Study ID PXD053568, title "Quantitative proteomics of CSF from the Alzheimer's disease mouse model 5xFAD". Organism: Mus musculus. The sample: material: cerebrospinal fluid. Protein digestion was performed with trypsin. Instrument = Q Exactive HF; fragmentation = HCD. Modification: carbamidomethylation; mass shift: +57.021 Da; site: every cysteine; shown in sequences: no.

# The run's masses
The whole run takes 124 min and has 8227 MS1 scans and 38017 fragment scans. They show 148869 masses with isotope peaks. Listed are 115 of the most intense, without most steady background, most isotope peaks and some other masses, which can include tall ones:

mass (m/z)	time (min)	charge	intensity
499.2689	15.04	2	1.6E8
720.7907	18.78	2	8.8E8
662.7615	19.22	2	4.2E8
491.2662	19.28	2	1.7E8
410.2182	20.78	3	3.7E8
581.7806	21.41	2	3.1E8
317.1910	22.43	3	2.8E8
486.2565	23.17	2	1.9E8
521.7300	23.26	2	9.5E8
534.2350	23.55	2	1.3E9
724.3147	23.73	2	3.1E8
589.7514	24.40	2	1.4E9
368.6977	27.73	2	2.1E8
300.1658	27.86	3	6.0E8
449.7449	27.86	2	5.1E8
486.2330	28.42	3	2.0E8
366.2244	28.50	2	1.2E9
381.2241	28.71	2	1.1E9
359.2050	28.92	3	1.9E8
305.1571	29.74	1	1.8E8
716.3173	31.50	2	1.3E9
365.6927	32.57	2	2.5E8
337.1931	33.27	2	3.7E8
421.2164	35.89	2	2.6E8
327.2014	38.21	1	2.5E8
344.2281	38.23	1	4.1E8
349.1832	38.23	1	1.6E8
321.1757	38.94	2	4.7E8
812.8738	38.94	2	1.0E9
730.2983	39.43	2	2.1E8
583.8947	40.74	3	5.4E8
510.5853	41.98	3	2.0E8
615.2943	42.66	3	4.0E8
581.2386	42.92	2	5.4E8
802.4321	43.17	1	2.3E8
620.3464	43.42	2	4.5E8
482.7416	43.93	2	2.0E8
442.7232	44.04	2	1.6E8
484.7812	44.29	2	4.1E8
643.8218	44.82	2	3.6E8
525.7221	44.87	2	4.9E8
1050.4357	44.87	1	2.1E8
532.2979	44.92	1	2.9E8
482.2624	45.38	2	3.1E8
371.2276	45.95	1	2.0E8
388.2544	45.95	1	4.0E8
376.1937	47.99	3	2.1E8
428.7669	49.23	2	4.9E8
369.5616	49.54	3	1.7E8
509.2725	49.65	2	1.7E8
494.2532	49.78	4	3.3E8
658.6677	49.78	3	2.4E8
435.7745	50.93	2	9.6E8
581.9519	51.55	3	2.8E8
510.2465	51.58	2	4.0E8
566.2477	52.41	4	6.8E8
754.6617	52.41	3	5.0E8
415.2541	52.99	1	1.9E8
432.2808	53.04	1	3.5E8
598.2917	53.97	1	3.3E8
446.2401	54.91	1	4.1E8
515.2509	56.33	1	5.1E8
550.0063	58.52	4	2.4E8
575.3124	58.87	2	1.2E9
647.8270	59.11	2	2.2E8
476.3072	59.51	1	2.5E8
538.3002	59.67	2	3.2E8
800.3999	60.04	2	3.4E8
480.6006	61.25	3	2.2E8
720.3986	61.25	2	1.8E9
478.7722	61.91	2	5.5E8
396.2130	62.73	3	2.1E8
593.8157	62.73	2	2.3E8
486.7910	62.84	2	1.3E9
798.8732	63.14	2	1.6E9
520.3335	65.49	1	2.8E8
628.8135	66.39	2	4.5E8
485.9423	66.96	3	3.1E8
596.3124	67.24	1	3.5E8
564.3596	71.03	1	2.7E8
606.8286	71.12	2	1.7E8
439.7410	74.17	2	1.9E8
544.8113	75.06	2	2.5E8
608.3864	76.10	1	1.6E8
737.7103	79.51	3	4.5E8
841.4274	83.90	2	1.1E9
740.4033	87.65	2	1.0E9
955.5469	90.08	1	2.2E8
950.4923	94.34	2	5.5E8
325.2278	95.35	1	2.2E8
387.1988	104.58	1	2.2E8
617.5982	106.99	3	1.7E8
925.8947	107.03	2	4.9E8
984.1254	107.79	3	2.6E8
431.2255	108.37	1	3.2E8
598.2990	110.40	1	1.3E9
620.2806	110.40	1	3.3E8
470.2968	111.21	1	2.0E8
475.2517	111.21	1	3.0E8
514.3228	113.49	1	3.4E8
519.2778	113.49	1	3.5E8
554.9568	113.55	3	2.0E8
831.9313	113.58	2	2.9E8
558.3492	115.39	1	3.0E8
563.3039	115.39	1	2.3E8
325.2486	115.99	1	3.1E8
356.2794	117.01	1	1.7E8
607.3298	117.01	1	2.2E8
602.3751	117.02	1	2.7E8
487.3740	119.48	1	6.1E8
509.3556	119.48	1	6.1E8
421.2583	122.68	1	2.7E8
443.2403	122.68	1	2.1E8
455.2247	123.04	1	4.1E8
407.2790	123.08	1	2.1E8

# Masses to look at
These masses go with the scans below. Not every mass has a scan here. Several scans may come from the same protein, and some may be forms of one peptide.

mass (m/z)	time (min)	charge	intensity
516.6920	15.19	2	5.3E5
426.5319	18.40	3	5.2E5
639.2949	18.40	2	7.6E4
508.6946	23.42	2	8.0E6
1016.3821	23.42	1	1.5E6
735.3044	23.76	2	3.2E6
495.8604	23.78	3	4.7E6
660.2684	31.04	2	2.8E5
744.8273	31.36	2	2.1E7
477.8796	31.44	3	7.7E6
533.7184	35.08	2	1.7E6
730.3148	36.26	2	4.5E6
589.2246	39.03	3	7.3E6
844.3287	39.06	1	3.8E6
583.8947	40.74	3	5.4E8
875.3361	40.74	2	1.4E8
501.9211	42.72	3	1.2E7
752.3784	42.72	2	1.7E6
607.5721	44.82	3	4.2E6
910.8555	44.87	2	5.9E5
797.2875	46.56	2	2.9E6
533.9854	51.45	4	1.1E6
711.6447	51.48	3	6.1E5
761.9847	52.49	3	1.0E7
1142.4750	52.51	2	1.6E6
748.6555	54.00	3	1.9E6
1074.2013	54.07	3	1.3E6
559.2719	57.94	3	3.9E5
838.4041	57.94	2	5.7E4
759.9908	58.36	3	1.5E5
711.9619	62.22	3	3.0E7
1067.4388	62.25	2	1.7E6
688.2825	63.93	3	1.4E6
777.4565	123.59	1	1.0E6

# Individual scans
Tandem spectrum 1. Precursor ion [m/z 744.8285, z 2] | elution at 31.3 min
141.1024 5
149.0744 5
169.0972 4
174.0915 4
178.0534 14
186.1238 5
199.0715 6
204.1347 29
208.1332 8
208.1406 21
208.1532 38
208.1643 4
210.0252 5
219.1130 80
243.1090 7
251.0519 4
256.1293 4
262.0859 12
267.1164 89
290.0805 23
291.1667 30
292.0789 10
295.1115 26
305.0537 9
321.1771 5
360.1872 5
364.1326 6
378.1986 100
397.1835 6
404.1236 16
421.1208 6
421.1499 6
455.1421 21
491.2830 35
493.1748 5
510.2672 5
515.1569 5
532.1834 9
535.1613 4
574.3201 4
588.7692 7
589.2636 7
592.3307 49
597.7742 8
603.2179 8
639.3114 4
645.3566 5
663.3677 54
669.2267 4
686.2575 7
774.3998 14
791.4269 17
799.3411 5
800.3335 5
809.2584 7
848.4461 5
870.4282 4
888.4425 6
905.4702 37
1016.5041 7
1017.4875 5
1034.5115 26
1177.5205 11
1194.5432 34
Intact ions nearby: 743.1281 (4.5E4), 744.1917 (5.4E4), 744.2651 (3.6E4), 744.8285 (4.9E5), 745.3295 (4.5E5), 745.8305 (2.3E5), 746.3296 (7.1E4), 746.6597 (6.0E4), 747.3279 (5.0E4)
Ion assignments: no assignments
Leading candidate: unknown

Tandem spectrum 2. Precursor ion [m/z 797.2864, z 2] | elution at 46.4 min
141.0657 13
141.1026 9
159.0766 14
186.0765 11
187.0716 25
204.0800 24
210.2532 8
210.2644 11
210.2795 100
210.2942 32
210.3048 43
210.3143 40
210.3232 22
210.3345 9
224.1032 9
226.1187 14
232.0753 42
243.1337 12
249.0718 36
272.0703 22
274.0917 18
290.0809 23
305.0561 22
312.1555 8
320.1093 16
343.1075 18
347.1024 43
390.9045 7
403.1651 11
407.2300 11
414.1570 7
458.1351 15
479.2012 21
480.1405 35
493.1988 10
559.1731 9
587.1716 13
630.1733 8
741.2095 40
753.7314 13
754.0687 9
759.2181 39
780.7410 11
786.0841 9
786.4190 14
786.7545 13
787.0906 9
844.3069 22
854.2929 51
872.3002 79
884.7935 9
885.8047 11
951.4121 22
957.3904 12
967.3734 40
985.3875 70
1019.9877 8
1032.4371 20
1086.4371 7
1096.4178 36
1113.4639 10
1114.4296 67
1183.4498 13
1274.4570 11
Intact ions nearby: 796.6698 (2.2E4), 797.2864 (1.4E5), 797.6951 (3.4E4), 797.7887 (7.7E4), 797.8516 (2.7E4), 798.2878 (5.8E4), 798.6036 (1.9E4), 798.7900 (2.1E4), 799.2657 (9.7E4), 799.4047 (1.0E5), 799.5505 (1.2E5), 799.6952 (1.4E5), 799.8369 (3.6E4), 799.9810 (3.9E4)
Ion assignments: b7 at 872.30, b8 at 985.39, b9 at 1114.43, b7-H2O at 854.29, internal CAD at 347.10, internal CA at 232.08, b8-H2O at 967.37, b6-H2O at 741.21, b6 at 759.22, b9-H2O at 1096.42, y2 at 249.07, y4 at 480.14, internal AD at 187.07, internal CA-CO at 204.08, b2 at 290.08, a7 at 844.31, b2-H2O at 272.07, y3 at 320.11, internal AD-CO at 159.08, b4 at 587.17, a8 at 957.39, internal LE at 243.13, b10 at 1274.46, internal LEC at 403.17, b8²⁺ at 493.20, a4 at 559.17, a9 at 1086.44
Leading candidate: ECCHGDLLECADD (very high)

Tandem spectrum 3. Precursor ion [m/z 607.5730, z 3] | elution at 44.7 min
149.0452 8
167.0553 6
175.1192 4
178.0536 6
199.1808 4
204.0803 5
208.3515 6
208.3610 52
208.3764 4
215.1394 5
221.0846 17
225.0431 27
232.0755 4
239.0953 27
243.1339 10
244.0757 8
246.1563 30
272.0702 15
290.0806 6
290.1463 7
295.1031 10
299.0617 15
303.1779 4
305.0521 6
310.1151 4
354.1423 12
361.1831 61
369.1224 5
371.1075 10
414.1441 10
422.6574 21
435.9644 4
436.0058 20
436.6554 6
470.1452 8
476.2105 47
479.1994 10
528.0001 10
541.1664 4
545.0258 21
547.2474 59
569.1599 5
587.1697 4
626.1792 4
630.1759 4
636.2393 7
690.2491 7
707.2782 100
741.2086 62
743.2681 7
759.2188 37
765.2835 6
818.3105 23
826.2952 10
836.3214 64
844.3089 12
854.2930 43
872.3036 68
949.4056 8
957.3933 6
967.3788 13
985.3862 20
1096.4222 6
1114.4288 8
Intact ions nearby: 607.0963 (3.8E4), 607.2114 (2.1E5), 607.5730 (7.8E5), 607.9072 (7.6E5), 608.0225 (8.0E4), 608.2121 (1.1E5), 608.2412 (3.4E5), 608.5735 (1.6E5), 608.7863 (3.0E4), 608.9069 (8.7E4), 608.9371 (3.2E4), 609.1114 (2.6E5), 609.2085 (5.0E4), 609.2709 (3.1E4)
Against scan 2, the neutral mass is about 227.14 Da heavier. Recurring here: that scan's b2, b4, b6, b7, b8 and b9. Shifted by that mass: that scan's y2 to 476.21 (y4 here), y3 to 547.25 (y5 here), y4 to 707.28 (y6 here).
Ion assignments: y6 at 707.28, b7 at 872.30, y7 at 836.32, b6-H2O at 741.21, y3 at 361.18, y5 at 547.25, y4 at 476.21, b7-H2O at 854.29, b6 at 759.22, y2 at 246.16, y7-H2O at 818.31, b8 at 985.39, b2-H2O at 272.07, b8-H2O at 967.38, a7 at 844.31, y6²⁺ at 354.14, b6-H2O²⁺ at 371.11, internal LE at 243.13, b9 at 1114.43, y8 at 949.41, internal CHGD at 470.15, y6-NH3 at 690.25, b9-H2O at 1096.42, b7²⁺ at 436.66, a8 at 957.39, b2 at 290.08, internal LE-CO at 215.14, internal CA-CO at 204.08, b4-H2O at 569.16, b4 at 587.17, internal HGD at 310.12, b5-H2O at 626.18, internal CA at 232.08
Leading candidate: ECCHGDLLECADDRA (very high)

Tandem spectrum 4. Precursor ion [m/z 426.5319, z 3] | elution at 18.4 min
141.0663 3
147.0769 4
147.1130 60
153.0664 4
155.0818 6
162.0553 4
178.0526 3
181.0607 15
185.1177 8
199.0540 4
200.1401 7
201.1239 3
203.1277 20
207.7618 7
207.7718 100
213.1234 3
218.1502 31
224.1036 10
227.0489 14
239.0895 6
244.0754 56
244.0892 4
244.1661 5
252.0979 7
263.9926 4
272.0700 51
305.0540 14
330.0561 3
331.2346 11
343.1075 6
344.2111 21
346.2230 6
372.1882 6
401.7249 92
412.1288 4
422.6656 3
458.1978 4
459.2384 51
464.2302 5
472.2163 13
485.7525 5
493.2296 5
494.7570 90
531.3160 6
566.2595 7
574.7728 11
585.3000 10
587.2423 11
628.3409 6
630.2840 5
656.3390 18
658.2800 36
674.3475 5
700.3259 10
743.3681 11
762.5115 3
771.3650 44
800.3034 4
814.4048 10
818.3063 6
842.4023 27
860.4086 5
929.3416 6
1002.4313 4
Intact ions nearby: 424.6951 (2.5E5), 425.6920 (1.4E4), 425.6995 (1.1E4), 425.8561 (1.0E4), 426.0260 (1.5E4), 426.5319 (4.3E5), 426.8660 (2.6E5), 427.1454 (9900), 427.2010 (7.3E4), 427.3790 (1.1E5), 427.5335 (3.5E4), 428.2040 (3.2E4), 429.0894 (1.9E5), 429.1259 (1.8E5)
Ion assignments: y7²⁺ at 401.72, y9²⁺ at 494.76, y1 at 147.11, y8²⁺ at 459.24, b2-H2O at 272.07, y2 at 218.15, y6²⁺ at 344.21, internal DRAE at 472.22, y3 at 331.23, y10²⁺ at 574.77, y10-NH3²⁺ at 566.26, y2-H2O at 200.14, b7 at 818.31, b3-H2O at 343.11, y5 at 531.32, b8-H2O at 929.34, y9-H2O²⁺ at 485.75, internal ADDR at 458.20, b7-H2O at 800.30, y2-NH3 at 201.12
Leading candidate: ECADDRAELAK (very high)

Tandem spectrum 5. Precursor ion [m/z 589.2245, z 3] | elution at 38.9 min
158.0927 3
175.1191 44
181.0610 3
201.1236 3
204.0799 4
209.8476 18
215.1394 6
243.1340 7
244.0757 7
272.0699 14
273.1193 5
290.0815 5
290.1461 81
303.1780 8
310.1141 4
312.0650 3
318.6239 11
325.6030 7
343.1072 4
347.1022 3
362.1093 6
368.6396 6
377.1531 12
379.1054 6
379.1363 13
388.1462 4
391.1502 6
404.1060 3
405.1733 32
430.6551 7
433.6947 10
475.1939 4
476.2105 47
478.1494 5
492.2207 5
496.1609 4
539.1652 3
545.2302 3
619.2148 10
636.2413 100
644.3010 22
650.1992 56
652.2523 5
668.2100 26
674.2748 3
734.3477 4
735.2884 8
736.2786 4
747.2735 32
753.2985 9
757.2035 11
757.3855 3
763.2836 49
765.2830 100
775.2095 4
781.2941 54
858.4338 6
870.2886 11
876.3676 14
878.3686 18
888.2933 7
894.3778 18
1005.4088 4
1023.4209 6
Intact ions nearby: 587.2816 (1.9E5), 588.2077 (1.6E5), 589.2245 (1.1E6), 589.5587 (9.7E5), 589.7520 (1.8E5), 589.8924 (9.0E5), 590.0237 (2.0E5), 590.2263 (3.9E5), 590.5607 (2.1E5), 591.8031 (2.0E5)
Ion assignments: y6 at 765.28, y5 at 636.24, y2 at 290.15, y4 at 476.21, y1 at 175.12, y3 at 405.17, y6-H2O at 747.27, y7 at 878.37, b2-H2O at 272.07, b6-H2O at 757.20, b7-H2O at 870.29, y5²⁺ at 318.62, y5-NH3 at 619.21, internal LE at 243.13, b7 at 888.29, internal LE-CO at 215.14, b6-H2O²⁺ at 379.11, y2-NH3 at 273.12, b2 at 290.08, y3-NH3 at 388.15, y5-NH3²⁺ at 310.11, b6 at 775.21, internal CAD at 347.10, y9-NH3²⁺ at 545.23, y1-NH3 at 158.09
Leading candidate: ECCH(ox)GDLLECADDR (moderate)

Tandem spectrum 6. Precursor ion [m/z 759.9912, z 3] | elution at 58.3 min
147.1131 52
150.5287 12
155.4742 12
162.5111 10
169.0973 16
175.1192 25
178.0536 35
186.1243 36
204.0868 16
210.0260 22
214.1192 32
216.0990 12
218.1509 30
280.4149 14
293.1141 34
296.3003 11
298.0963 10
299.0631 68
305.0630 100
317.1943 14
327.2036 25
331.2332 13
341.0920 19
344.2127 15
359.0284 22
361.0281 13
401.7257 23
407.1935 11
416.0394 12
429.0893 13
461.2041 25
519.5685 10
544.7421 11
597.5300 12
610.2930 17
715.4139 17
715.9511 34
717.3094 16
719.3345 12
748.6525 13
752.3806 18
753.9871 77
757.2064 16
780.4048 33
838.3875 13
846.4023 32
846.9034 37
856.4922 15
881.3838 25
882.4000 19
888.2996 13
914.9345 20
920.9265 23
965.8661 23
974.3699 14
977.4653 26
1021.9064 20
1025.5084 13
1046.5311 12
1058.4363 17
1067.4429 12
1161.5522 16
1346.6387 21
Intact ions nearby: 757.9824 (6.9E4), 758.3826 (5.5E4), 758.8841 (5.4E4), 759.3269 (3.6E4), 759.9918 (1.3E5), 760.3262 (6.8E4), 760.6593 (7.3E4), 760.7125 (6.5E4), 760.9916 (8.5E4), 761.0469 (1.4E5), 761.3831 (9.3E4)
Ion assignments: precursor-H2O³⁺ at 753.99, y1 at 147.11, y2 at 218.15, y7²⁺ at 401.73, b16-NH3²⁺ at 965.87, b17-H2O²⁺ at 1021.91, y16²⁺ at 914.93, y13²⁺ at 752.38, y16³⁺ at 610.29, b6-H2O at 757.21, y6²⁺ at 344.21, b16²⁺ at 974.37, b7 at 888.30, y3 at 331.23
Leading candidate: ECCH(ox)GDLLECADDRAELAK (very low)

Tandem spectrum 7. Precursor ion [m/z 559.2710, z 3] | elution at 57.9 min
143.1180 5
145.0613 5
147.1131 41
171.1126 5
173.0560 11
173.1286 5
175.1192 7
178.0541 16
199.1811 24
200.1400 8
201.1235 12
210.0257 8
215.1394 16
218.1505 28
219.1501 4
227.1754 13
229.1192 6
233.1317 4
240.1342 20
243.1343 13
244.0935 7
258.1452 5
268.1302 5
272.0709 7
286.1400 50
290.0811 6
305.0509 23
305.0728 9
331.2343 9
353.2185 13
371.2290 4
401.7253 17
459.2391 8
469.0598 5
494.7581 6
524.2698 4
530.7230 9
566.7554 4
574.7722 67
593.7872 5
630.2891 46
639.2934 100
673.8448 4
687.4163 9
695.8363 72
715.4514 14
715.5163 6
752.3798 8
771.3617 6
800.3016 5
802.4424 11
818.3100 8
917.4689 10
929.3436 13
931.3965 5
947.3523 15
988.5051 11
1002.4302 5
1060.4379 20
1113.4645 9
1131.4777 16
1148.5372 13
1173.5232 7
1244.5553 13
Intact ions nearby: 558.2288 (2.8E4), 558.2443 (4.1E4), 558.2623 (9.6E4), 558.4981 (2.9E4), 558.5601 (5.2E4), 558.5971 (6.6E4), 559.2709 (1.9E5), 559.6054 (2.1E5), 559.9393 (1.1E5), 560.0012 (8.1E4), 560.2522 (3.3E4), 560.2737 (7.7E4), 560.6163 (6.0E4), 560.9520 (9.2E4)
Relative to scan 4, this peptide measures about 398.22 Da heavier. The peaks in common include that scan's y1, y2, y3, y7²⁺, y8²⁺, y9²⁺ and y10²⁺.
Ion assignments: y11²⁺ at 639.29, y12²⁺ at 695.84, y10²⁺ at 574.77, b3 at 286.14, y11-H2O²⁺ at 630.29, y1 at 147.11, y2 at 218.15, internal LL-CO at 199.18, y7²⁺ at 401.73, internal LE-CO at 215.14, y10 at 1148.54, internal LL at 227.18, internal LE at 243.13, y2-NH3 at 201.12, y7 at 802.44, y9 at 988.51, b2 at 173.06, y8 at 917.47, y3 at 331.23, y6 at 687.42, y8²⁺ at 459.24, y13²⁺ at 752.38, y2-H2O at 200.14, internal EC-H2O at 272.07, internal DL at 229.12, internal EC at 290.08, y9²⁺ at 494.76, a3 at 258.15, a2 at 145.06, b3-H2O at 268.13
Leading candidate: GDLLECADDRAELAK (very high)

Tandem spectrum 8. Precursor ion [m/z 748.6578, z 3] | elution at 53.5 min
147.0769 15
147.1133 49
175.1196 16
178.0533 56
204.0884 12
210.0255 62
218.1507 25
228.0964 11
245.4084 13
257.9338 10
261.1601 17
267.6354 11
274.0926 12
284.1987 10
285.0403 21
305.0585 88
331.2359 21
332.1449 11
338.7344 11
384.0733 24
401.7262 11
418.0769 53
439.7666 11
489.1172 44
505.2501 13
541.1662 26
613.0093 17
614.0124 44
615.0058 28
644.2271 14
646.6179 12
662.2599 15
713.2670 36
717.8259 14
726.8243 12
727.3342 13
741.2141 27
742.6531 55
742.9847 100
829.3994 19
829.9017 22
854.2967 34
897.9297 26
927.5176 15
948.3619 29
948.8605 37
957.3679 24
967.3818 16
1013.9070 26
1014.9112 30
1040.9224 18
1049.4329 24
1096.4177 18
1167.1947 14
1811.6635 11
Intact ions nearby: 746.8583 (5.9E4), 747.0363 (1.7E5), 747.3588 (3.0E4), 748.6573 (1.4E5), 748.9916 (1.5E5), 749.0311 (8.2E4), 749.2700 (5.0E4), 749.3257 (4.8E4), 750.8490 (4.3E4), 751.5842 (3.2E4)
Relative to scan 7, the neutral mass is about 568.16 Da heavier. Shared peaks include scan 7's y1, y2, y3 and y7²⁺. Moved by the same mass: that scan's b2 to 741.21 (b6 here), b3 to 854.30 (b7 here).
Ion assignments: precursor-NH3³⁺ at 742.98, precursor-H2O³⁺ at 742.65, y1 at 147.11, b16-NH3²⁺ at 948.86, b7 at 854.30, b16-H2O²⁺ at 948.36, b6 at 741.21, y16²⁺ at 897.93, b17²⁺ at 1013.91, y2 at 218.15, b16²⁺ at 957.37, b18²⁺ at 1049.43, y15²⁺+i at 829.90, y3 at 331.24, y15²⁺ at 829.40, b9 at 1096.42, b18-NH3²⁺ at 1040.92, b8 at 967.38, y7²⁺ at 401.73
Leading candidate: ECCHGD(-h2o)LLECADDRAELAK (moderate) or ECCHGDLLECAD(-h2o)DRAELAK (very low) or ECCHGDLLE(-h2o)CADDRAELAK (very low)
These differ only in where the modification sits.

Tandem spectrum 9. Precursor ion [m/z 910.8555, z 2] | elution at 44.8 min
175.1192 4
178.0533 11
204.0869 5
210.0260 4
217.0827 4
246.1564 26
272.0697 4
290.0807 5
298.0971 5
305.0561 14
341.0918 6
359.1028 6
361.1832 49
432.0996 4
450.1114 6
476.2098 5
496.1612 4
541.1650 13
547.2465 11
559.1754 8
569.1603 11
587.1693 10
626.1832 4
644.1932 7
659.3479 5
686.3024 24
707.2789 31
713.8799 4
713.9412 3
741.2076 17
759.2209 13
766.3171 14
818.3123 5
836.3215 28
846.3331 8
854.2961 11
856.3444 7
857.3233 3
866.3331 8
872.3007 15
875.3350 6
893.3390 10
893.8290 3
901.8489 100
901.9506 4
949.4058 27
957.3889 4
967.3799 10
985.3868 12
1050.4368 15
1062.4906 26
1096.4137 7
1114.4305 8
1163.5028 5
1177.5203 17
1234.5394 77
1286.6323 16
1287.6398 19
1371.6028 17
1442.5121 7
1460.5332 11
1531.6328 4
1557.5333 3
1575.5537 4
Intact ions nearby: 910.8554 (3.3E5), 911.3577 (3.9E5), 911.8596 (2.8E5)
Same neutral mass as scan 3, at another charge and at about the same time. Recurring here: that scan's b9, y2, y3, y4, y5, y6, y7 and y8.
Ion assignments: precursor-H2O²⁺ at 901.85, y11 at 1234.54, y3 at 361.18, y6 at 707.28, y7 at 836.32, y8 at 949.41, y2 at 246.16, y9 at 1062.49, y12²⁺ at 686.30, y12 at 1371.60, y10 at 1177.52, b6-H2O at 741.21, b7 at 872.30, y13²⁺ at 766.32, b6 at 759.22, b8 at 985.39, b7-H2O at 854.30, b4-H2O at 569.16, b12 at 1460.53, y5 at 547.25, b8-H2O at 967.38, b4 at 587.17, b9 at 1114.43, b14²⁺ at 866.33, a4 at 559.18, y14²⁺ at 846.33, b5 at 644.19, b9-H2O at 1096.41, b12-H2O at 1442.51, b3 at 450.11, internal CH at 298.10, b2 at 290.08, y4 at 476.21, y7-H2O at 818.31, b2-H2O at 272.07, b5-H2O at 626.18, y13 at 1531.63, b3-H2O at 432.10, a8 at 957.39, b13 at 1575.55, b13-H2O at 1557.53, b14-H2O²⁺ at 857.32
Leading candidate: ECCHGDLLECADDRA (very high)

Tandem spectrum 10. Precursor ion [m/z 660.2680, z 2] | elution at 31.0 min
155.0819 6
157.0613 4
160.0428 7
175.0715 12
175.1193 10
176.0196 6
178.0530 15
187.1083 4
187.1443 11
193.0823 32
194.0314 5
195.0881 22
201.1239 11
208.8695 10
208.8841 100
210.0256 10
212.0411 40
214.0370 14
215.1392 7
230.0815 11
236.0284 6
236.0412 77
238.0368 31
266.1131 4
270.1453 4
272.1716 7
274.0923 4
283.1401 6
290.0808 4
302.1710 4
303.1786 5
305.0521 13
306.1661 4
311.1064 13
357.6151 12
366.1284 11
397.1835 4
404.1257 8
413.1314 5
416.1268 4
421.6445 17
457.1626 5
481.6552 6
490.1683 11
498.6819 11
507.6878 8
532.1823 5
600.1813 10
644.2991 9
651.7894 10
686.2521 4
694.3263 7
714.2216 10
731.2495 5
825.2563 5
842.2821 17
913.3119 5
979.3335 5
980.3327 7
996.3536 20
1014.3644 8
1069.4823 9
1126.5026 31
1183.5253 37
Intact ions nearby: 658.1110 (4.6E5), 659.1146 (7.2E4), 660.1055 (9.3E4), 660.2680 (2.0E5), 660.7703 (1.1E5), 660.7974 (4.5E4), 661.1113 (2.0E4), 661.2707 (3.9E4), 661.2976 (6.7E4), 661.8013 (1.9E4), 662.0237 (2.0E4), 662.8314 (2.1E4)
Ion assignments: y2 at 193.08, b8-H2O at 996.35, b6 at 842.28, b2 at 311.11, y2-H2O at 175.07, b4 at 600.18, b5 at 714.22, b8 at 1014.36, b6-NH3 at 825.26, b7 at 913.31, y3 at 306.17
Leading candidate: YM(ox)CENQATISS (very high)

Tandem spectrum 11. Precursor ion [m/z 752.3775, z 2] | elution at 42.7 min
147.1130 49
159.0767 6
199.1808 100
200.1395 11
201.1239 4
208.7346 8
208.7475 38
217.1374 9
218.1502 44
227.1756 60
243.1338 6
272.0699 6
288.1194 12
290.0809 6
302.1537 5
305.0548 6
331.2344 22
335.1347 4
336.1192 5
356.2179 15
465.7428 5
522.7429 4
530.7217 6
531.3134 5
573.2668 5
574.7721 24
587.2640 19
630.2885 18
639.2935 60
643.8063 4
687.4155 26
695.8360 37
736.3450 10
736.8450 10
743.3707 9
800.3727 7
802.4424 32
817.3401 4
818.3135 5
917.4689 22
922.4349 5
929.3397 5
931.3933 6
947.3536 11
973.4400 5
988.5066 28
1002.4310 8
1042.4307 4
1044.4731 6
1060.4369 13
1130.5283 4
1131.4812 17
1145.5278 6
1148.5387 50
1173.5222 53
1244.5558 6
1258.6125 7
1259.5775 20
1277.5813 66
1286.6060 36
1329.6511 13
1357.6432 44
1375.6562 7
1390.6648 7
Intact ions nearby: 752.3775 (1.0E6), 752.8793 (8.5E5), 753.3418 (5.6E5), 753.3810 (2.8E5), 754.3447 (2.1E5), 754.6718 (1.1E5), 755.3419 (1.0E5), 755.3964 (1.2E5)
Relative to scan 7, this peptide measures about 172.05 Da lighter. Shared peaks include scan 7's y6, y7, y8, y9, y10, y10²⁺, y11²⁺ and y12²⁺.
Ion assignments: a2 at 199.18, y11 at 1277.58, y11²⁺ at 639.29, b2 at 227.18, b10 at 1173.52, y10 at 1148.54, y1 at 147.11, b12 at 1357.64, y2 at 218.15, y12²⁺ at 695.84, b11 at 1286.61, y7 at 802.44, y9 at 988.51, y6 at 687.42, y10²⁺ at 574.77, y8 at 917.47, y3 at 331.23, y11-H2O at 1259.58, b10²⁺ at 587.26, y11-H2O²⁺ at 630.29, b3 at 356.22, a12 at 1329.65, y2-H2O at 200.14, precursor-H2O²⁺ at 743.37, y12 at 1390.66, a11 at 1258.61, a10 at 1145.53, internal EC at 290.08, b9 at 1044.47, internal LE at 243.13, internal EC-H2O at 272.07, b8 at 973.44, y5 at 531.31, b11²⁺ at 643.81, y10-H2O at 1130.53, b7 at 817.34, b9²⁺ at 522.74, y2-NH3 at 201.12
Leading candidate: LLECADDRAELAK (very high)

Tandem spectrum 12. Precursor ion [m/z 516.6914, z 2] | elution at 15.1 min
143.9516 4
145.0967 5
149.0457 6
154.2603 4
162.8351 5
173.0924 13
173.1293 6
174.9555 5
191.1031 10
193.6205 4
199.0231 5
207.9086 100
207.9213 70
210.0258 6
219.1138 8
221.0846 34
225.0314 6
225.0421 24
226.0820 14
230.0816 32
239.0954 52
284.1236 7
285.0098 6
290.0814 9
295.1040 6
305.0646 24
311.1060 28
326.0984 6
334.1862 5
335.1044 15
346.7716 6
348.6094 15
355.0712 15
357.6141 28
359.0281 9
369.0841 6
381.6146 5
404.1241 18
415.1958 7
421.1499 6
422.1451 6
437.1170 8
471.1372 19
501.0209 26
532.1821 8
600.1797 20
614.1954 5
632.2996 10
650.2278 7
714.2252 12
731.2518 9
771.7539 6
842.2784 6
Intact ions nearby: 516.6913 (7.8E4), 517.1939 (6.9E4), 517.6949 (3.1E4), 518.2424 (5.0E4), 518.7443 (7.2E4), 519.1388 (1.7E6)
Relative to scan 10, the neutral mass is about 287.15 Da lighter. The peaks in common include scan 10's b2, b4, b5 and b6.
Ion assignments: b2 at 311.11, b4 at 600.18, b3 at 471.14, y2-H2O at 173.09, b5 at 714.23, y2 at 191.10, b5-CH4SO at 650.23, y4-H2O at 415.20, b6 at 842.28
Leading candidate: YM(ox)CENQAT (moderate)

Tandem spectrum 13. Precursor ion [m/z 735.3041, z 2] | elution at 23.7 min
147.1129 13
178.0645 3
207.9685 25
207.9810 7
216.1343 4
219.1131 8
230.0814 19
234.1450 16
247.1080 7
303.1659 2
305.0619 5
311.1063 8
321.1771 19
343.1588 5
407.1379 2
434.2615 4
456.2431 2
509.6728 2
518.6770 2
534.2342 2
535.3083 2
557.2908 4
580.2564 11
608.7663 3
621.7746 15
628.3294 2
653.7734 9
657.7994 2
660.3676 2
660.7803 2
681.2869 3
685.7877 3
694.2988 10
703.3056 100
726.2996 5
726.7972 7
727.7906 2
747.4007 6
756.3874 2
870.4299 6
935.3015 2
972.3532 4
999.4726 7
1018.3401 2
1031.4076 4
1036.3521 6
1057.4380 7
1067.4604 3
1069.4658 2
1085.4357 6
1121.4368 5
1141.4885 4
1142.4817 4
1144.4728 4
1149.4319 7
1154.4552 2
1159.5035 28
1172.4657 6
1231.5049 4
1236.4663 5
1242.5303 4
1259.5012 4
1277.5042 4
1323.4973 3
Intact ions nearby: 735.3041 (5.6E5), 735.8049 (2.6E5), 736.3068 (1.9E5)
Ion assignments: no assignments
Leading candidate: unassigned

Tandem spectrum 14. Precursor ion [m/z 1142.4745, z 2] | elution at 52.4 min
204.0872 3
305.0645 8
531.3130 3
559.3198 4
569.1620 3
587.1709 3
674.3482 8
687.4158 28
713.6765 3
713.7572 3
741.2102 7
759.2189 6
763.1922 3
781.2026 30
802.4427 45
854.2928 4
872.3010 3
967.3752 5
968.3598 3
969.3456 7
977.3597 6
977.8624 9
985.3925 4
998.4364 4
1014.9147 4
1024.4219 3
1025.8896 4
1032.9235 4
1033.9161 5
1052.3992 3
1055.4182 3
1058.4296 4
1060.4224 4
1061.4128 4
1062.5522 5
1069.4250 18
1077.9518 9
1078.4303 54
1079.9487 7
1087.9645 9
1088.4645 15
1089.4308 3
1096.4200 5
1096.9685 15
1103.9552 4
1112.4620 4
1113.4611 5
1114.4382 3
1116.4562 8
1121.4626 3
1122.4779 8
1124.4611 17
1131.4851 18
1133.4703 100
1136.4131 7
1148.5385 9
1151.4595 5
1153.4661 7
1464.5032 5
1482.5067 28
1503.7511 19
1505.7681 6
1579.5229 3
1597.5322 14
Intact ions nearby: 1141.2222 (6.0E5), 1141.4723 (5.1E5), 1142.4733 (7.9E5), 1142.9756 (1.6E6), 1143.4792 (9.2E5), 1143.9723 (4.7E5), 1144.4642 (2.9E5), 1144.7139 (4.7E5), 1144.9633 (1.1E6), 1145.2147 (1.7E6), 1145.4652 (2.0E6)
Relative to scan 7, the neutral mass is about 608.14 Da heavier. Shared peaks include that scan's y6, y7 and y10. Shifted by that mass: scan 7's b2 to 781.20 (b6 here).
Ion assignments: precursor-H2O²⁺ at 1133.47, y7 at 802.44, b6 at 781.20, y6 at 687.42, b12 at 1482.51, y13 at 1503.75, b18²⁺ at 1069.43, b13 at 1597.53, y18²⁺ at 1077.95, y10 at 1148.54, b16²⁺+i at 977.86, b9 at 1136.41, b16²⁺ at 977.36, b12-H2O at 1464.50, b18-H2O²⁺ at 1060.42, b13-H2O at 1579.52, b6-H2O at 763.19, b16-H2O²⁺ at 968.36, y5 at 531.31, b4 at 587.17, b4-H2O at 569.16
Leading candidate: ECCHGDLLECADDRAELAK, carrying a sodium ion in place of a proton (+21.982 Da) at an undetermined site (high)

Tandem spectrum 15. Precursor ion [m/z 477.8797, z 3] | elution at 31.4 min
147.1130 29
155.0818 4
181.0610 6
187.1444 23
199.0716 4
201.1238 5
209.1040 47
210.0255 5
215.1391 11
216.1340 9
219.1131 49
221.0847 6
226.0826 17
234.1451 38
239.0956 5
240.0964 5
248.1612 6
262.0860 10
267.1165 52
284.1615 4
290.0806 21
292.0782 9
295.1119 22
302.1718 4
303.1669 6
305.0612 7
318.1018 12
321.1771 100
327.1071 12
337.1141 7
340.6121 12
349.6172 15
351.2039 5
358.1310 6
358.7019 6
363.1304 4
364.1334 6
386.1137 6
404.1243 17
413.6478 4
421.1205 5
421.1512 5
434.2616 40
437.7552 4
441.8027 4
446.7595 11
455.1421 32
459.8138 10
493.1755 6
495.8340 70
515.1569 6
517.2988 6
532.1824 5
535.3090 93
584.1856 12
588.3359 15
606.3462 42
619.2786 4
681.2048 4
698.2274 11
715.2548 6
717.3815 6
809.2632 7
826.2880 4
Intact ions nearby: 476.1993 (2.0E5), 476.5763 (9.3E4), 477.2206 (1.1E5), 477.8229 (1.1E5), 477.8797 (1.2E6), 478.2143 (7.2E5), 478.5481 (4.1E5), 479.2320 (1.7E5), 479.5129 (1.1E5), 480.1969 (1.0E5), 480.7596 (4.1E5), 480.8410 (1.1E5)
Ion assignments: y3 at 321.18, y5 at 535.31, a2 at 267.12, y6 at 606.35, y4 at 434.26, y2 at 234.15, b3 at 455.14, y1 at 147.11, internal TI-CO at 187.14, b2 at 295.11, internal CE at 290.08, internal CEN at 404.12, y6-H2O at 588.34, b4 at 584.19, internal TI at 215.14, b5 at 698.23, internal CE-CO at 262.09, y2-H2O at 216.13, internal MC at 292.08, b6-NH3 at 809.26, y3-H2O at 303.17, y7-H2O²⁺ at 358.70, y7-NH3 at 717.38, y5-H2O at 517.30, internal CEN-H2O at 386.11, internal CENQ at 532.18, internal IS at 201.12, internal MCE at 421.12, internal TIS at 302.17, b5-NH3 at 681.20, b6 at 826.29, internal TIS-H2O at 284.16
Leading candidate: YMCENQATISSK (very high)

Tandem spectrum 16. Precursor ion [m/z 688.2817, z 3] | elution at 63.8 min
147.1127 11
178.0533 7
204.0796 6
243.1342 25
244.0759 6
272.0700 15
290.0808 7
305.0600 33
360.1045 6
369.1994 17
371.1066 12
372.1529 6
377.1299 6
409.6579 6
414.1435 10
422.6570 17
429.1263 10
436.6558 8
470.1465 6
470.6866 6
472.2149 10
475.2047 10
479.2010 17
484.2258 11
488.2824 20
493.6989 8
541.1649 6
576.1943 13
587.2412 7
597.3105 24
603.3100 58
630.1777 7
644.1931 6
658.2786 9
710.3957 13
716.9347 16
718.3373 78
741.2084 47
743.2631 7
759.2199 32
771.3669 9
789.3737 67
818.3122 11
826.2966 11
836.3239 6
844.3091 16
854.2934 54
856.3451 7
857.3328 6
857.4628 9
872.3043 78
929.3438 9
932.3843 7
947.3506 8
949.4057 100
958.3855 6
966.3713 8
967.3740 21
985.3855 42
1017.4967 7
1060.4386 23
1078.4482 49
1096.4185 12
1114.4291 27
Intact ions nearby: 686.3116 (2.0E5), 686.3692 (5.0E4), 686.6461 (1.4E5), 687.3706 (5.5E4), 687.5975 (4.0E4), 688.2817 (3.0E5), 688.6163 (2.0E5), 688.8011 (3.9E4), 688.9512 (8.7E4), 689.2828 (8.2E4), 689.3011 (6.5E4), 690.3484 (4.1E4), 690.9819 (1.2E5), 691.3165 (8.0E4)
Relative to scan 3, the neutral mass is about 242.13 Da heavier. Recurring here: that scan's b2, b6, b7, b7²⁺, b8 and b9. Moved by the same mass: that scan's y2 to 488.28 (y4 here), y3 to 603.31 (y5 here), y4 to 718.34 (y6 here), y5 to 789.37 (y7 here), y6 to 949.41 (y8 here).
Ion assignments: y8 at 949.41, y6 at 718.34, b7 at 872.30, y7 at 789.37, y5 at 603.31, b7-H2O at 854.29, y9 at 1078.45, b6-H2O at 741.21, b8 at 985.39, b6 at 759.22, b9 at 1114.43, y2-H2O at 243.13, y9-H2O at 1060.44, b8-H2O at 967.37, y4 at 488.28, a7 at 844.31, b2-H2O at 272.07, b9-H2O at 1096.42, b6-H2O²⁺ at 371.11, y8²⁺ at 475.20, internal DRAE at 472.21, y7-H2O at 771.37, b7²⁺ at 436.66, b16²⁺ at 966.37, y8-NH3 at 932.38, b2 at 290.08, internal CHGD at 470.15, y16-H2O²⁺ at 958.39, b14-H2O²⁺ at 857.33, b5 at 644.19
Leading candidate: ECCHGDLLECADDRAEL (very high)

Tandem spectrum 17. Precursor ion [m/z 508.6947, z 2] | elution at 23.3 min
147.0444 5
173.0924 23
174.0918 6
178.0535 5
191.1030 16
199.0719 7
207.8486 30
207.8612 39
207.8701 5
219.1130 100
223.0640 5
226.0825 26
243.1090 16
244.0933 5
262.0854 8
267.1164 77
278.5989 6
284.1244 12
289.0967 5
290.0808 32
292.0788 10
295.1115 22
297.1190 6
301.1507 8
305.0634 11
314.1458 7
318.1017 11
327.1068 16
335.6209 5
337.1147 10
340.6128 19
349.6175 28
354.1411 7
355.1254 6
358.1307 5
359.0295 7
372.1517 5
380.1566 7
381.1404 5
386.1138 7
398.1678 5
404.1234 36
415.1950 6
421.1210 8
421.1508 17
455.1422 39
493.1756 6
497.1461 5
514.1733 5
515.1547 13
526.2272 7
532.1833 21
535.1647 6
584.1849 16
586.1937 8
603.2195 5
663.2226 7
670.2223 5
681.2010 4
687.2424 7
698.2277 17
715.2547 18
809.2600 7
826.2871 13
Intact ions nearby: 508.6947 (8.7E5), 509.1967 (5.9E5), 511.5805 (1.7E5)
Against scan 15, the neutral mass is about 415.24 Da lighter. The peaks in common include that scan's b2, b3, b4, b5 and b6. Shifted by that mass: that scan's y6 to 191.10 (y2 here).
Ion assignments: a2 at 267.12, b3 at 455.14, internal CEN at 404.12, y2-H2O at 173.09, b2 at 295.11, internal CENQ at 532.18, b5 at 698.23, y2 at 191.10, b4 at 584.18, b6 at 826.29, y3-H2O at 301.15, internal MCE at 421.12, b6-NH3 at 809.26, internal ENQ-H2O at 354.14, internal NQA at 314.15, internal CEN-H2O at 386.11, internal MCEN at 535.16, y4-H2O at 415.20, internal ENQ at 372.15, b5-NH3 at 681.20
Leading candidate: YMCENQAT (very high)

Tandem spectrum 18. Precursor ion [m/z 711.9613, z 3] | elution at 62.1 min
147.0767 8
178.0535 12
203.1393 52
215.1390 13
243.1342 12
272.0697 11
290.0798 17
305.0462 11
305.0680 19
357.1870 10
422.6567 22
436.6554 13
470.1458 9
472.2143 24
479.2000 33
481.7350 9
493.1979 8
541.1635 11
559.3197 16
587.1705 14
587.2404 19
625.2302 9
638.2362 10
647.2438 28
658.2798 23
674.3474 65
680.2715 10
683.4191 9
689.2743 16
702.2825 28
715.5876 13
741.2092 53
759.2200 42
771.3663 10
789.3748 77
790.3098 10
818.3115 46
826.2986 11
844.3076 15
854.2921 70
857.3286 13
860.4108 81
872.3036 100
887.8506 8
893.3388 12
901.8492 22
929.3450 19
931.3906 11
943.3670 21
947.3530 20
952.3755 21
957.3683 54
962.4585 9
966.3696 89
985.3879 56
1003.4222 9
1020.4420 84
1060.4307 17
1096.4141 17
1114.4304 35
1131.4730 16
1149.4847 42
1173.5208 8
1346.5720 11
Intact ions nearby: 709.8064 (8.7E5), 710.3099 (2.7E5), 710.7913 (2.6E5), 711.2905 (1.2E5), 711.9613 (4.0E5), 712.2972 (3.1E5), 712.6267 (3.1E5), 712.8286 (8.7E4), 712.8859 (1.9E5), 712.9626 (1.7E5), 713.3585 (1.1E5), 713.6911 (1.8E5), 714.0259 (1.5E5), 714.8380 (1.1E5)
Relative to scan 16, the neutral mass is about 71.04 Da heavier. Recurring here: scan 16's b2, b6, b7, b7²⁺, b8, b9 and b16²⁺. Shifted by that mass: scan 16's y4 to 559.32 (y5 here), y5 to 674.35 (y6 here), y6 to 789.37 (y7 here), y7 to 860.41 (y8 here), y8 to 1020.44 (y9 here).
Ion assignments: b7 at 872.30, b16²⁺ at 966.37, y9 at 1020.44, y8 at 860.41, y7 at 789.37, b7-H2O at 854.29, y6 at 674.35, b8 at 985.39, b16-H2O²⁺ at 957.37, b6-H2O at 741.21, y2 at 203.14, b6 at 759.22, y10 at 1149.48, b9 at 1114.43, internal DRAE at 472.21, b15²⁺ at 901.85, b2 at 290.08, b9-H2O at 1096.41, y5 at 559.32, y10-H2O at 1131.47, a7 at 844.31, b4 at 587.17, b14-H2O²⁺ at 857.33, internal LE-CO at 215.14, b7²⁺ at 436.66, internal LE at 243.13, b15-NH3²⁺ at 893.34, b2-H2O at 272.07, y7-H2O at 771.37, internal RAE at 357.19, y9-NH3 at 1003.42, internal CHGD at 470.15, b8²⁺ at 493.20
Leading candidate: ECCHGDLLECADDRAELA (very high)

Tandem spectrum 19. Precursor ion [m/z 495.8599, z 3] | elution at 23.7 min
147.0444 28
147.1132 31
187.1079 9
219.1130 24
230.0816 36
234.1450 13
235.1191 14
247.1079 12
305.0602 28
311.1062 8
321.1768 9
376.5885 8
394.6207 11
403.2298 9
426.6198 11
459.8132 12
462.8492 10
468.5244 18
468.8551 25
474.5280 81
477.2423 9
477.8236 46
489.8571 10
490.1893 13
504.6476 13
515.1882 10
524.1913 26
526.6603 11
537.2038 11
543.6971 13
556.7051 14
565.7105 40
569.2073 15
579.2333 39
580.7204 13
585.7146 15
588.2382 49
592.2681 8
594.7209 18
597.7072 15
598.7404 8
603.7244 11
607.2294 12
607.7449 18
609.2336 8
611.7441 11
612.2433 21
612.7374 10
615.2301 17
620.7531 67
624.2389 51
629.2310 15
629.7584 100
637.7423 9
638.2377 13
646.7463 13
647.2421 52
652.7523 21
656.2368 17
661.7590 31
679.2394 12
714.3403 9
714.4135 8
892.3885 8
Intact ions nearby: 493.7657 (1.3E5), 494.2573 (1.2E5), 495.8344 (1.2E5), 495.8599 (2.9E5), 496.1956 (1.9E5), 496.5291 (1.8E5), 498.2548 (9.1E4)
Ion assignments: y11-CH4SO²⁺ at 629.76, precursor-CH4SO³⁺ at 474.53, y10²⁺ at 588.24, y10-H2O²⁺ at 579.23, y11²⁺ at 661.76, y1 at 147.11, y11-H2O²⁺ at 652.75, precursor-NH3³⁺ at 490.19, y2 at 234.15, b2-CH4SO at 247.11, precursor-H2O³⁺ at 489.86, y3 at 321.18, b2 at 311.11
Leading candidate: YM(ox)CENQATISSK and a calcium ion in place of two protons (+37.947 Da), position not fixed by the fragments (very low)

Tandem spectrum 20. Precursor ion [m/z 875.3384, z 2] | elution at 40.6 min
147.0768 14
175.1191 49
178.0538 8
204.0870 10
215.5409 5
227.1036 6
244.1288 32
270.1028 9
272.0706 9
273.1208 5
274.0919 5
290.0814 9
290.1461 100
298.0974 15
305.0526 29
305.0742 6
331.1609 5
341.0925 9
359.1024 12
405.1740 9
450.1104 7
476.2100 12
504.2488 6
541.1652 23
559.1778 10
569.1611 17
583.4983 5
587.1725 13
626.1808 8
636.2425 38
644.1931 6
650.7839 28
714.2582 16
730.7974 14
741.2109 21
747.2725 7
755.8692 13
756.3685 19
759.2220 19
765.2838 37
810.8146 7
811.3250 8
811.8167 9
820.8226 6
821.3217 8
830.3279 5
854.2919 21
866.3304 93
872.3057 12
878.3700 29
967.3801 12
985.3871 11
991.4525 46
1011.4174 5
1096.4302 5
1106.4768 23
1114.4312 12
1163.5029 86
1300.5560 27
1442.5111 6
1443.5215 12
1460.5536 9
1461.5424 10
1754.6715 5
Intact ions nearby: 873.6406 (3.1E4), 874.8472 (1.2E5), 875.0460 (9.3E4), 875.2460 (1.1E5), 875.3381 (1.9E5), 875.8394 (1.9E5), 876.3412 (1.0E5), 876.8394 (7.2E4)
Against scan 9, the neutral mass is about 71.03 Da lighter. Shared peaks include scan 9's b2, b3, b4, b5, b6, b7, b8 and b9. Shifted by that mass: scan 9's y2 to 175.12 (y1 here), y3 to 290.15 (y2 here), y4 to 405.17 (y3 here), y5 to 476.21 (y4 here), y6 to 636.24 (y5 here).
Ion assignments: y2 at 290.15, precursor-H2O²⁺ at 866.33, y10 at 1163.50, y1 at 175.12, y8 at 991.45, y5 at 636.24, y6 at 765.28, y7 at 878.37, y11²⁺ at 650.78, y11 at 1300.56, y9 at 1106.48, b7-H2O at 854.29, b6-H2O at 741.21, b6 at 759.22, b4-H2O at 569.16, internal CH at 298.10, y12²⁺ at 730.80, b4 at 587.17, y4 at 476.21, b7 at 872.31, b8-H2O at 967.38, b9 at 1114.43, b8 at 985.39, a4 at 559.18, b2 at 290.08, y3 at 405.17, internal CH-CO at 270.10, b2-H2O at 272.07, b5-H2O at 626.18, y13²⁺ at 810.81, y6-H2O at 747.27, b3 at 450.11, b12-H2O at 1442.51, b5 at 644.19, b9-H2O at 1096.43, y2-NH3 at 273.12
Leading candidate: ECCHGDLLECADDR (very high)

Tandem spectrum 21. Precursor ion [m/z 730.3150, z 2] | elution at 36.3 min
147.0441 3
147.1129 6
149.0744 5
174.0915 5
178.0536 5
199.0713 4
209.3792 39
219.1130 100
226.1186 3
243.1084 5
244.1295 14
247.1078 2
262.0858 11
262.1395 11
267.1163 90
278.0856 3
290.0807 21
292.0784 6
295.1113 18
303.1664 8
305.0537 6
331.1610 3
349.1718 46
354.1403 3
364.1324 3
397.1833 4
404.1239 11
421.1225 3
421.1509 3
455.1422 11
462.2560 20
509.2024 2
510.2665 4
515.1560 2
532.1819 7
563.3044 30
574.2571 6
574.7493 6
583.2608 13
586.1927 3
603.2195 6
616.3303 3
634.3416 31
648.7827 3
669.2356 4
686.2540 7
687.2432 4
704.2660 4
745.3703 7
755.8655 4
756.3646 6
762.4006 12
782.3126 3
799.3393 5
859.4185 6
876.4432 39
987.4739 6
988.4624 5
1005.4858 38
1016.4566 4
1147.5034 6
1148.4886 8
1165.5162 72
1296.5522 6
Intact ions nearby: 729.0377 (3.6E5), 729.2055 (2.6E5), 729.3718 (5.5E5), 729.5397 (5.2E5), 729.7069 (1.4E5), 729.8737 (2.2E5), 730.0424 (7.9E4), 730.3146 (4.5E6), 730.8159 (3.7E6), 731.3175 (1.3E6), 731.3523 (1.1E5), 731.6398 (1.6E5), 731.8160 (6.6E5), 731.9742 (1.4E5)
Compared with scan 15, the neutral mass is about 28.00 Da heavier. The peaks in common include that scan's b2, b3 and y1. Shifted by that mass: that scan's y2 to 262.14, y3 to 349.17, y4 to 462.26, y5 to 563.30, y6 to 634.34.
Ion assignments: a2 at 267.12, y10 at 1165.52, y3 at 349.17, y8 at 876.44, y9 at 1005.49, y6 at 634.34, y5 at 563.30, internal CE at 290.08, y4 at 462.26, b2 at 295.11, y2-H2O at 244.13, y10²⁺ at 583.26, y7 at 762.40, y2 at 262.14, internal CEN at 404.12, internal CE-CO at 262.09, b3 at 455.14, y10-NH3 at 1148.49, y7-NH3 at 745.37, internal CENQ at 532.18, internal MC at 292.08, y11 at 1296.55, y10-NH3²⁺ at 574.75, y10-H2O²⁺ at 574.26, y9-H2O at 987.47, y10-H2O at 1147.50, y8-NH3 at 859.42, y1 at 147.11, y9-NH3 at 988.46, internal NQ at 243.11, internal MCE at 421.12, y11²⁺ at 648.78, y3-H2O at 331.16, y6-H2O at 616.33
Leading candidate: YMCENQATISS(fo)K (high)

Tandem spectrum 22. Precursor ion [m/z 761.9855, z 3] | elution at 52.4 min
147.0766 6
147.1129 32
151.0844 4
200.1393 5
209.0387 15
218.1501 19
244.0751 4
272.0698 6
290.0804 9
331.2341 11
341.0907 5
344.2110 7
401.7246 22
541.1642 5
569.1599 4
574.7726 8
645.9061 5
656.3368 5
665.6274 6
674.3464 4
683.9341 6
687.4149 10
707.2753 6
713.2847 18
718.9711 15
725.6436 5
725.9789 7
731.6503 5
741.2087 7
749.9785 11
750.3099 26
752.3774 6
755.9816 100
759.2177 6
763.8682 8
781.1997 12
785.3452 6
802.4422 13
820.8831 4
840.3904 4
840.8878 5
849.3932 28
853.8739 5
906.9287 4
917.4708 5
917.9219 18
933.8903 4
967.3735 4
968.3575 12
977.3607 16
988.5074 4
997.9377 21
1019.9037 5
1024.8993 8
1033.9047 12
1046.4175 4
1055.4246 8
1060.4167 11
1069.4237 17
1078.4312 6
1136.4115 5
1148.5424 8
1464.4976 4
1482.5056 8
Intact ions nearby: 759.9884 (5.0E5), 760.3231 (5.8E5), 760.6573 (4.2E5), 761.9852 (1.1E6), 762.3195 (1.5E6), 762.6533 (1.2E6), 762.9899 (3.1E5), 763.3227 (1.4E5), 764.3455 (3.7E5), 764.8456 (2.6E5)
The same neutral mass as scan 14, at another charge and at about the same time. Recurring here: that scan's b6, b9, b12, b16²⁺, b18²⁺, y6, y7 and y10.
Ion assignments: precursor-H2O³⁺ at 755.98, y1 at 147.11, y15²⁺ at 849.39, y7²⁺ at 401.72, y17²⁺ at 997.94, y2 at 218.15, y16²⁺ at 917.92, b18²⁺ at 1069.42, b16²⁺ at 977.36, y18³⁺ at 718.97, y7 at 802.44, b17²⁺ at 1033.90, b6 at 781.20, b16-H2O²⁺ at 968.36, b18-H2O²⁺ at 1060.42, y3 at 331.23, y6 at 687.41, b2 at 290.08, b17-H2O²⁺ at 1024.90, y10²⁺ at 574.77, b12 at 1482.51, y10 at 1148.54, y6²⁺ at 344.21, y17³⁺ at 665.63, y13²⁺ at 752.38, b2-H2O at 272.07, y2-H2O at 200.14, y8 at 917.47, y15-H2O²⁺+i at 840.89, b9 at 1136.41, b12-H2O at 1464.50, y14²⁺ at 820.88, b4-H2O at 569.16, y9 at 988.51, y15-H2O²⁺ at 840.39
Leading candidate: ECCHGDLLECADDRAELAK with a sodium ion in place of a proton (+21.982 Da); the site is not settled (high)

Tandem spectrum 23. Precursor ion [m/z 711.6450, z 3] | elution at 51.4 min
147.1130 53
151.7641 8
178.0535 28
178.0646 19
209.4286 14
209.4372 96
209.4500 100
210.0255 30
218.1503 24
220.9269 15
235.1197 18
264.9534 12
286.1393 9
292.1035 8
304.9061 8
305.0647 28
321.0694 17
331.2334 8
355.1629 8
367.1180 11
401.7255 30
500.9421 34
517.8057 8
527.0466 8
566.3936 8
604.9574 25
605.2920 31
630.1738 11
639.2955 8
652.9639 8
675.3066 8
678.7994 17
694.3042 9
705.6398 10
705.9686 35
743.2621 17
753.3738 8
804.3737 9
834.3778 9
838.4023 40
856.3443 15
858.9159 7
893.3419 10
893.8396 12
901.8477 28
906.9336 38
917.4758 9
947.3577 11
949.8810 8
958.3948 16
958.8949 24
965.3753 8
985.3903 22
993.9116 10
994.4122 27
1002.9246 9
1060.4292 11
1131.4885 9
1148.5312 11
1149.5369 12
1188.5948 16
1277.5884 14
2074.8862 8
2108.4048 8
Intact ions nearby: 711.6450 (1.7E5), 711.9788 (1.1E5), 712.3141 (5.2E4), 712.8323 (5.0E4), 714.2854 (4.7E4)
Relative to scan 7, the neutral mass is about 457.12 Da heavier. Shared peaks include scan 7's y1, y2, y3, y7²⁺, y8, y10 and y11²⁺. Moved by the same mass: scan 7's b2 to 630.17 (b5 here), b3 to 743.26 (b6 here).
Ion assignments: y1 at 147.11, y15²⁺ at 838.40, y16²⁺ at 906.93, precursor-NH3³⁺ at 705.97, y16³⁺+i at 605.29, y7²⁺ at 401.73, b15²⁺ at 901.85, y16³⁺ at 604.96, b16²⁺+i at 958.89, y2 at 218.15, b8 at 985.39, b6 at 743.26, b2 at 321.07, b16²⁺ at 958.39, b7 at 856.34, y11 at 1277.59, b15-NH3²⁺+i at 893.84, y10+i at 1149.54, y10 at 1148.53, b5 at 630.17, precursor-H2O³⁺ at 705.64, b17²⁺ at 993.91, b15-NH3²⁺ at 893.34, internal GDL at 286.14, y8 at 917.48, y11²⁺ at 639.30, y3 at 331.23, b16-NH3²⁺ at 949.88
Leading candidate: CCHGDLLECADDRAELAK (very high)

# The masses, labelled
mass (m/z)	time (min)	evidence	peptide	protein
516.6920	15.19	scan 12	YM(ox)CENQAT (uncertain)	Alb, if the peptide is right
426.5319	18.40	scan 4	ECADDRAELAK	Alb
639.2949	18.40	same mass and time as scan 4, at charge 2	ECADDRAELAK	Alb
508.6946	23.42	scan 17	YMCENQAT	Alb
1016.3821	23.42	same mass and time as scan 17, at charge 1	YMCENQAT	Alb
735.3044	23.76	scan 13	unlabelled	-
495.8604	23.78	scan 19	YM(ox)CENQATISSK with a calcium ion in place of two protons (+37.947 Da) (unlocalised) (only a guess)	Alb, if the peptide is right
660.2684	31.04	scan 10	YM(ox)CENQATISS	Alb
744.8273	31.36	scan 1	unlabelled	-
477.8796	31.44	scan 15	YMCENQATISSK	Alb
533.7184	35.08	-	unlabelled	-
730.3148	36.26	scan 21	YMCENQATISS(fo)K	Alb
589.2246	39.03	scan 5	ECCH(ox)GDLLECADDR (uncertain)	Alb, if the peptide is right
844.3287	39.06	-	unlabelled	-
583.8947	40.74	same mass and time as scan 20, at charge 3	ECCHGDLLECADDR	Alb
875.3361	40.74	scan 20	ECCHGDLLECADDR	Alb
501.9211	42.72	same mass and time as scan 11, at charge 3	LLECADDRAELAK	Alb
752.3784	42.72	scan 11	LLECADDRAELAK	Alb
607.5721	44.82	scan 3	ECCHGDLLECADDRA	Alb
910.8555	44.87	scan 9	ECCHGDLLECADDRA	Alb
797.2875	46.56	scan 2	ECCHGDLLECADD	Alb
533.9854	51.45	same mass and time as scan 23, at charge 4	CCHGDLLECADDRAELAK	Alb
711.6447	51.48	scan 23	CCHGDLLECADDRAELAK	Alb
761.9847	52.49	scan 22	ECCHGDLLECADDRAELAK with a sodium ion in place of a proton (+21.982 Da); the site is not settled	Alb
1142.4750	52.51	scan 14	ECCHGDLLECADDRAELAK + a sodium ion in place of a proton (+21.982 Da) (site open)	Alb
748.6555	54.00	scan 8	ECCHGD(-h2o)LLECADDRAELAK (site uncertain)	Alb
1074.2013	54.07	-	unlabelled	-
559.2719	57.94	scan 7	GDLLECADDRAELAK	Alb
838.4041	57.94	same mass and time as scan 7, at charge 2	GDLLECADDRAELAK	Alb
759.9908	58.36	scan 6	ECCH(ox)GDLLECADDRAELAK (only a guess)	Alb, if the peptide is right
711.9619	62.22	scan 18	ECCHGDLLECADDRAELA	Alb
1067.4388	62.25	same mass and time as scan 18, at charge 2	ECCHGDLLECADDRAELA	Alb
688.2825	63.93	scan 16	ECCHGDLLECADDRAEL	Alb
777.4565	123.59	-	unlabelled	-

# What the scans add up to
- Scans 2, 3, 4, 7, 8, 9, 10, 11, 14, 15, 16, 17, 18, 20, 21, 22 and 23: 13 peptides of Albumin (Alb, P07724). These scans cover residues 268-298 of its 608 residues. Scans 5, 6, 12 and 19 may belong here too.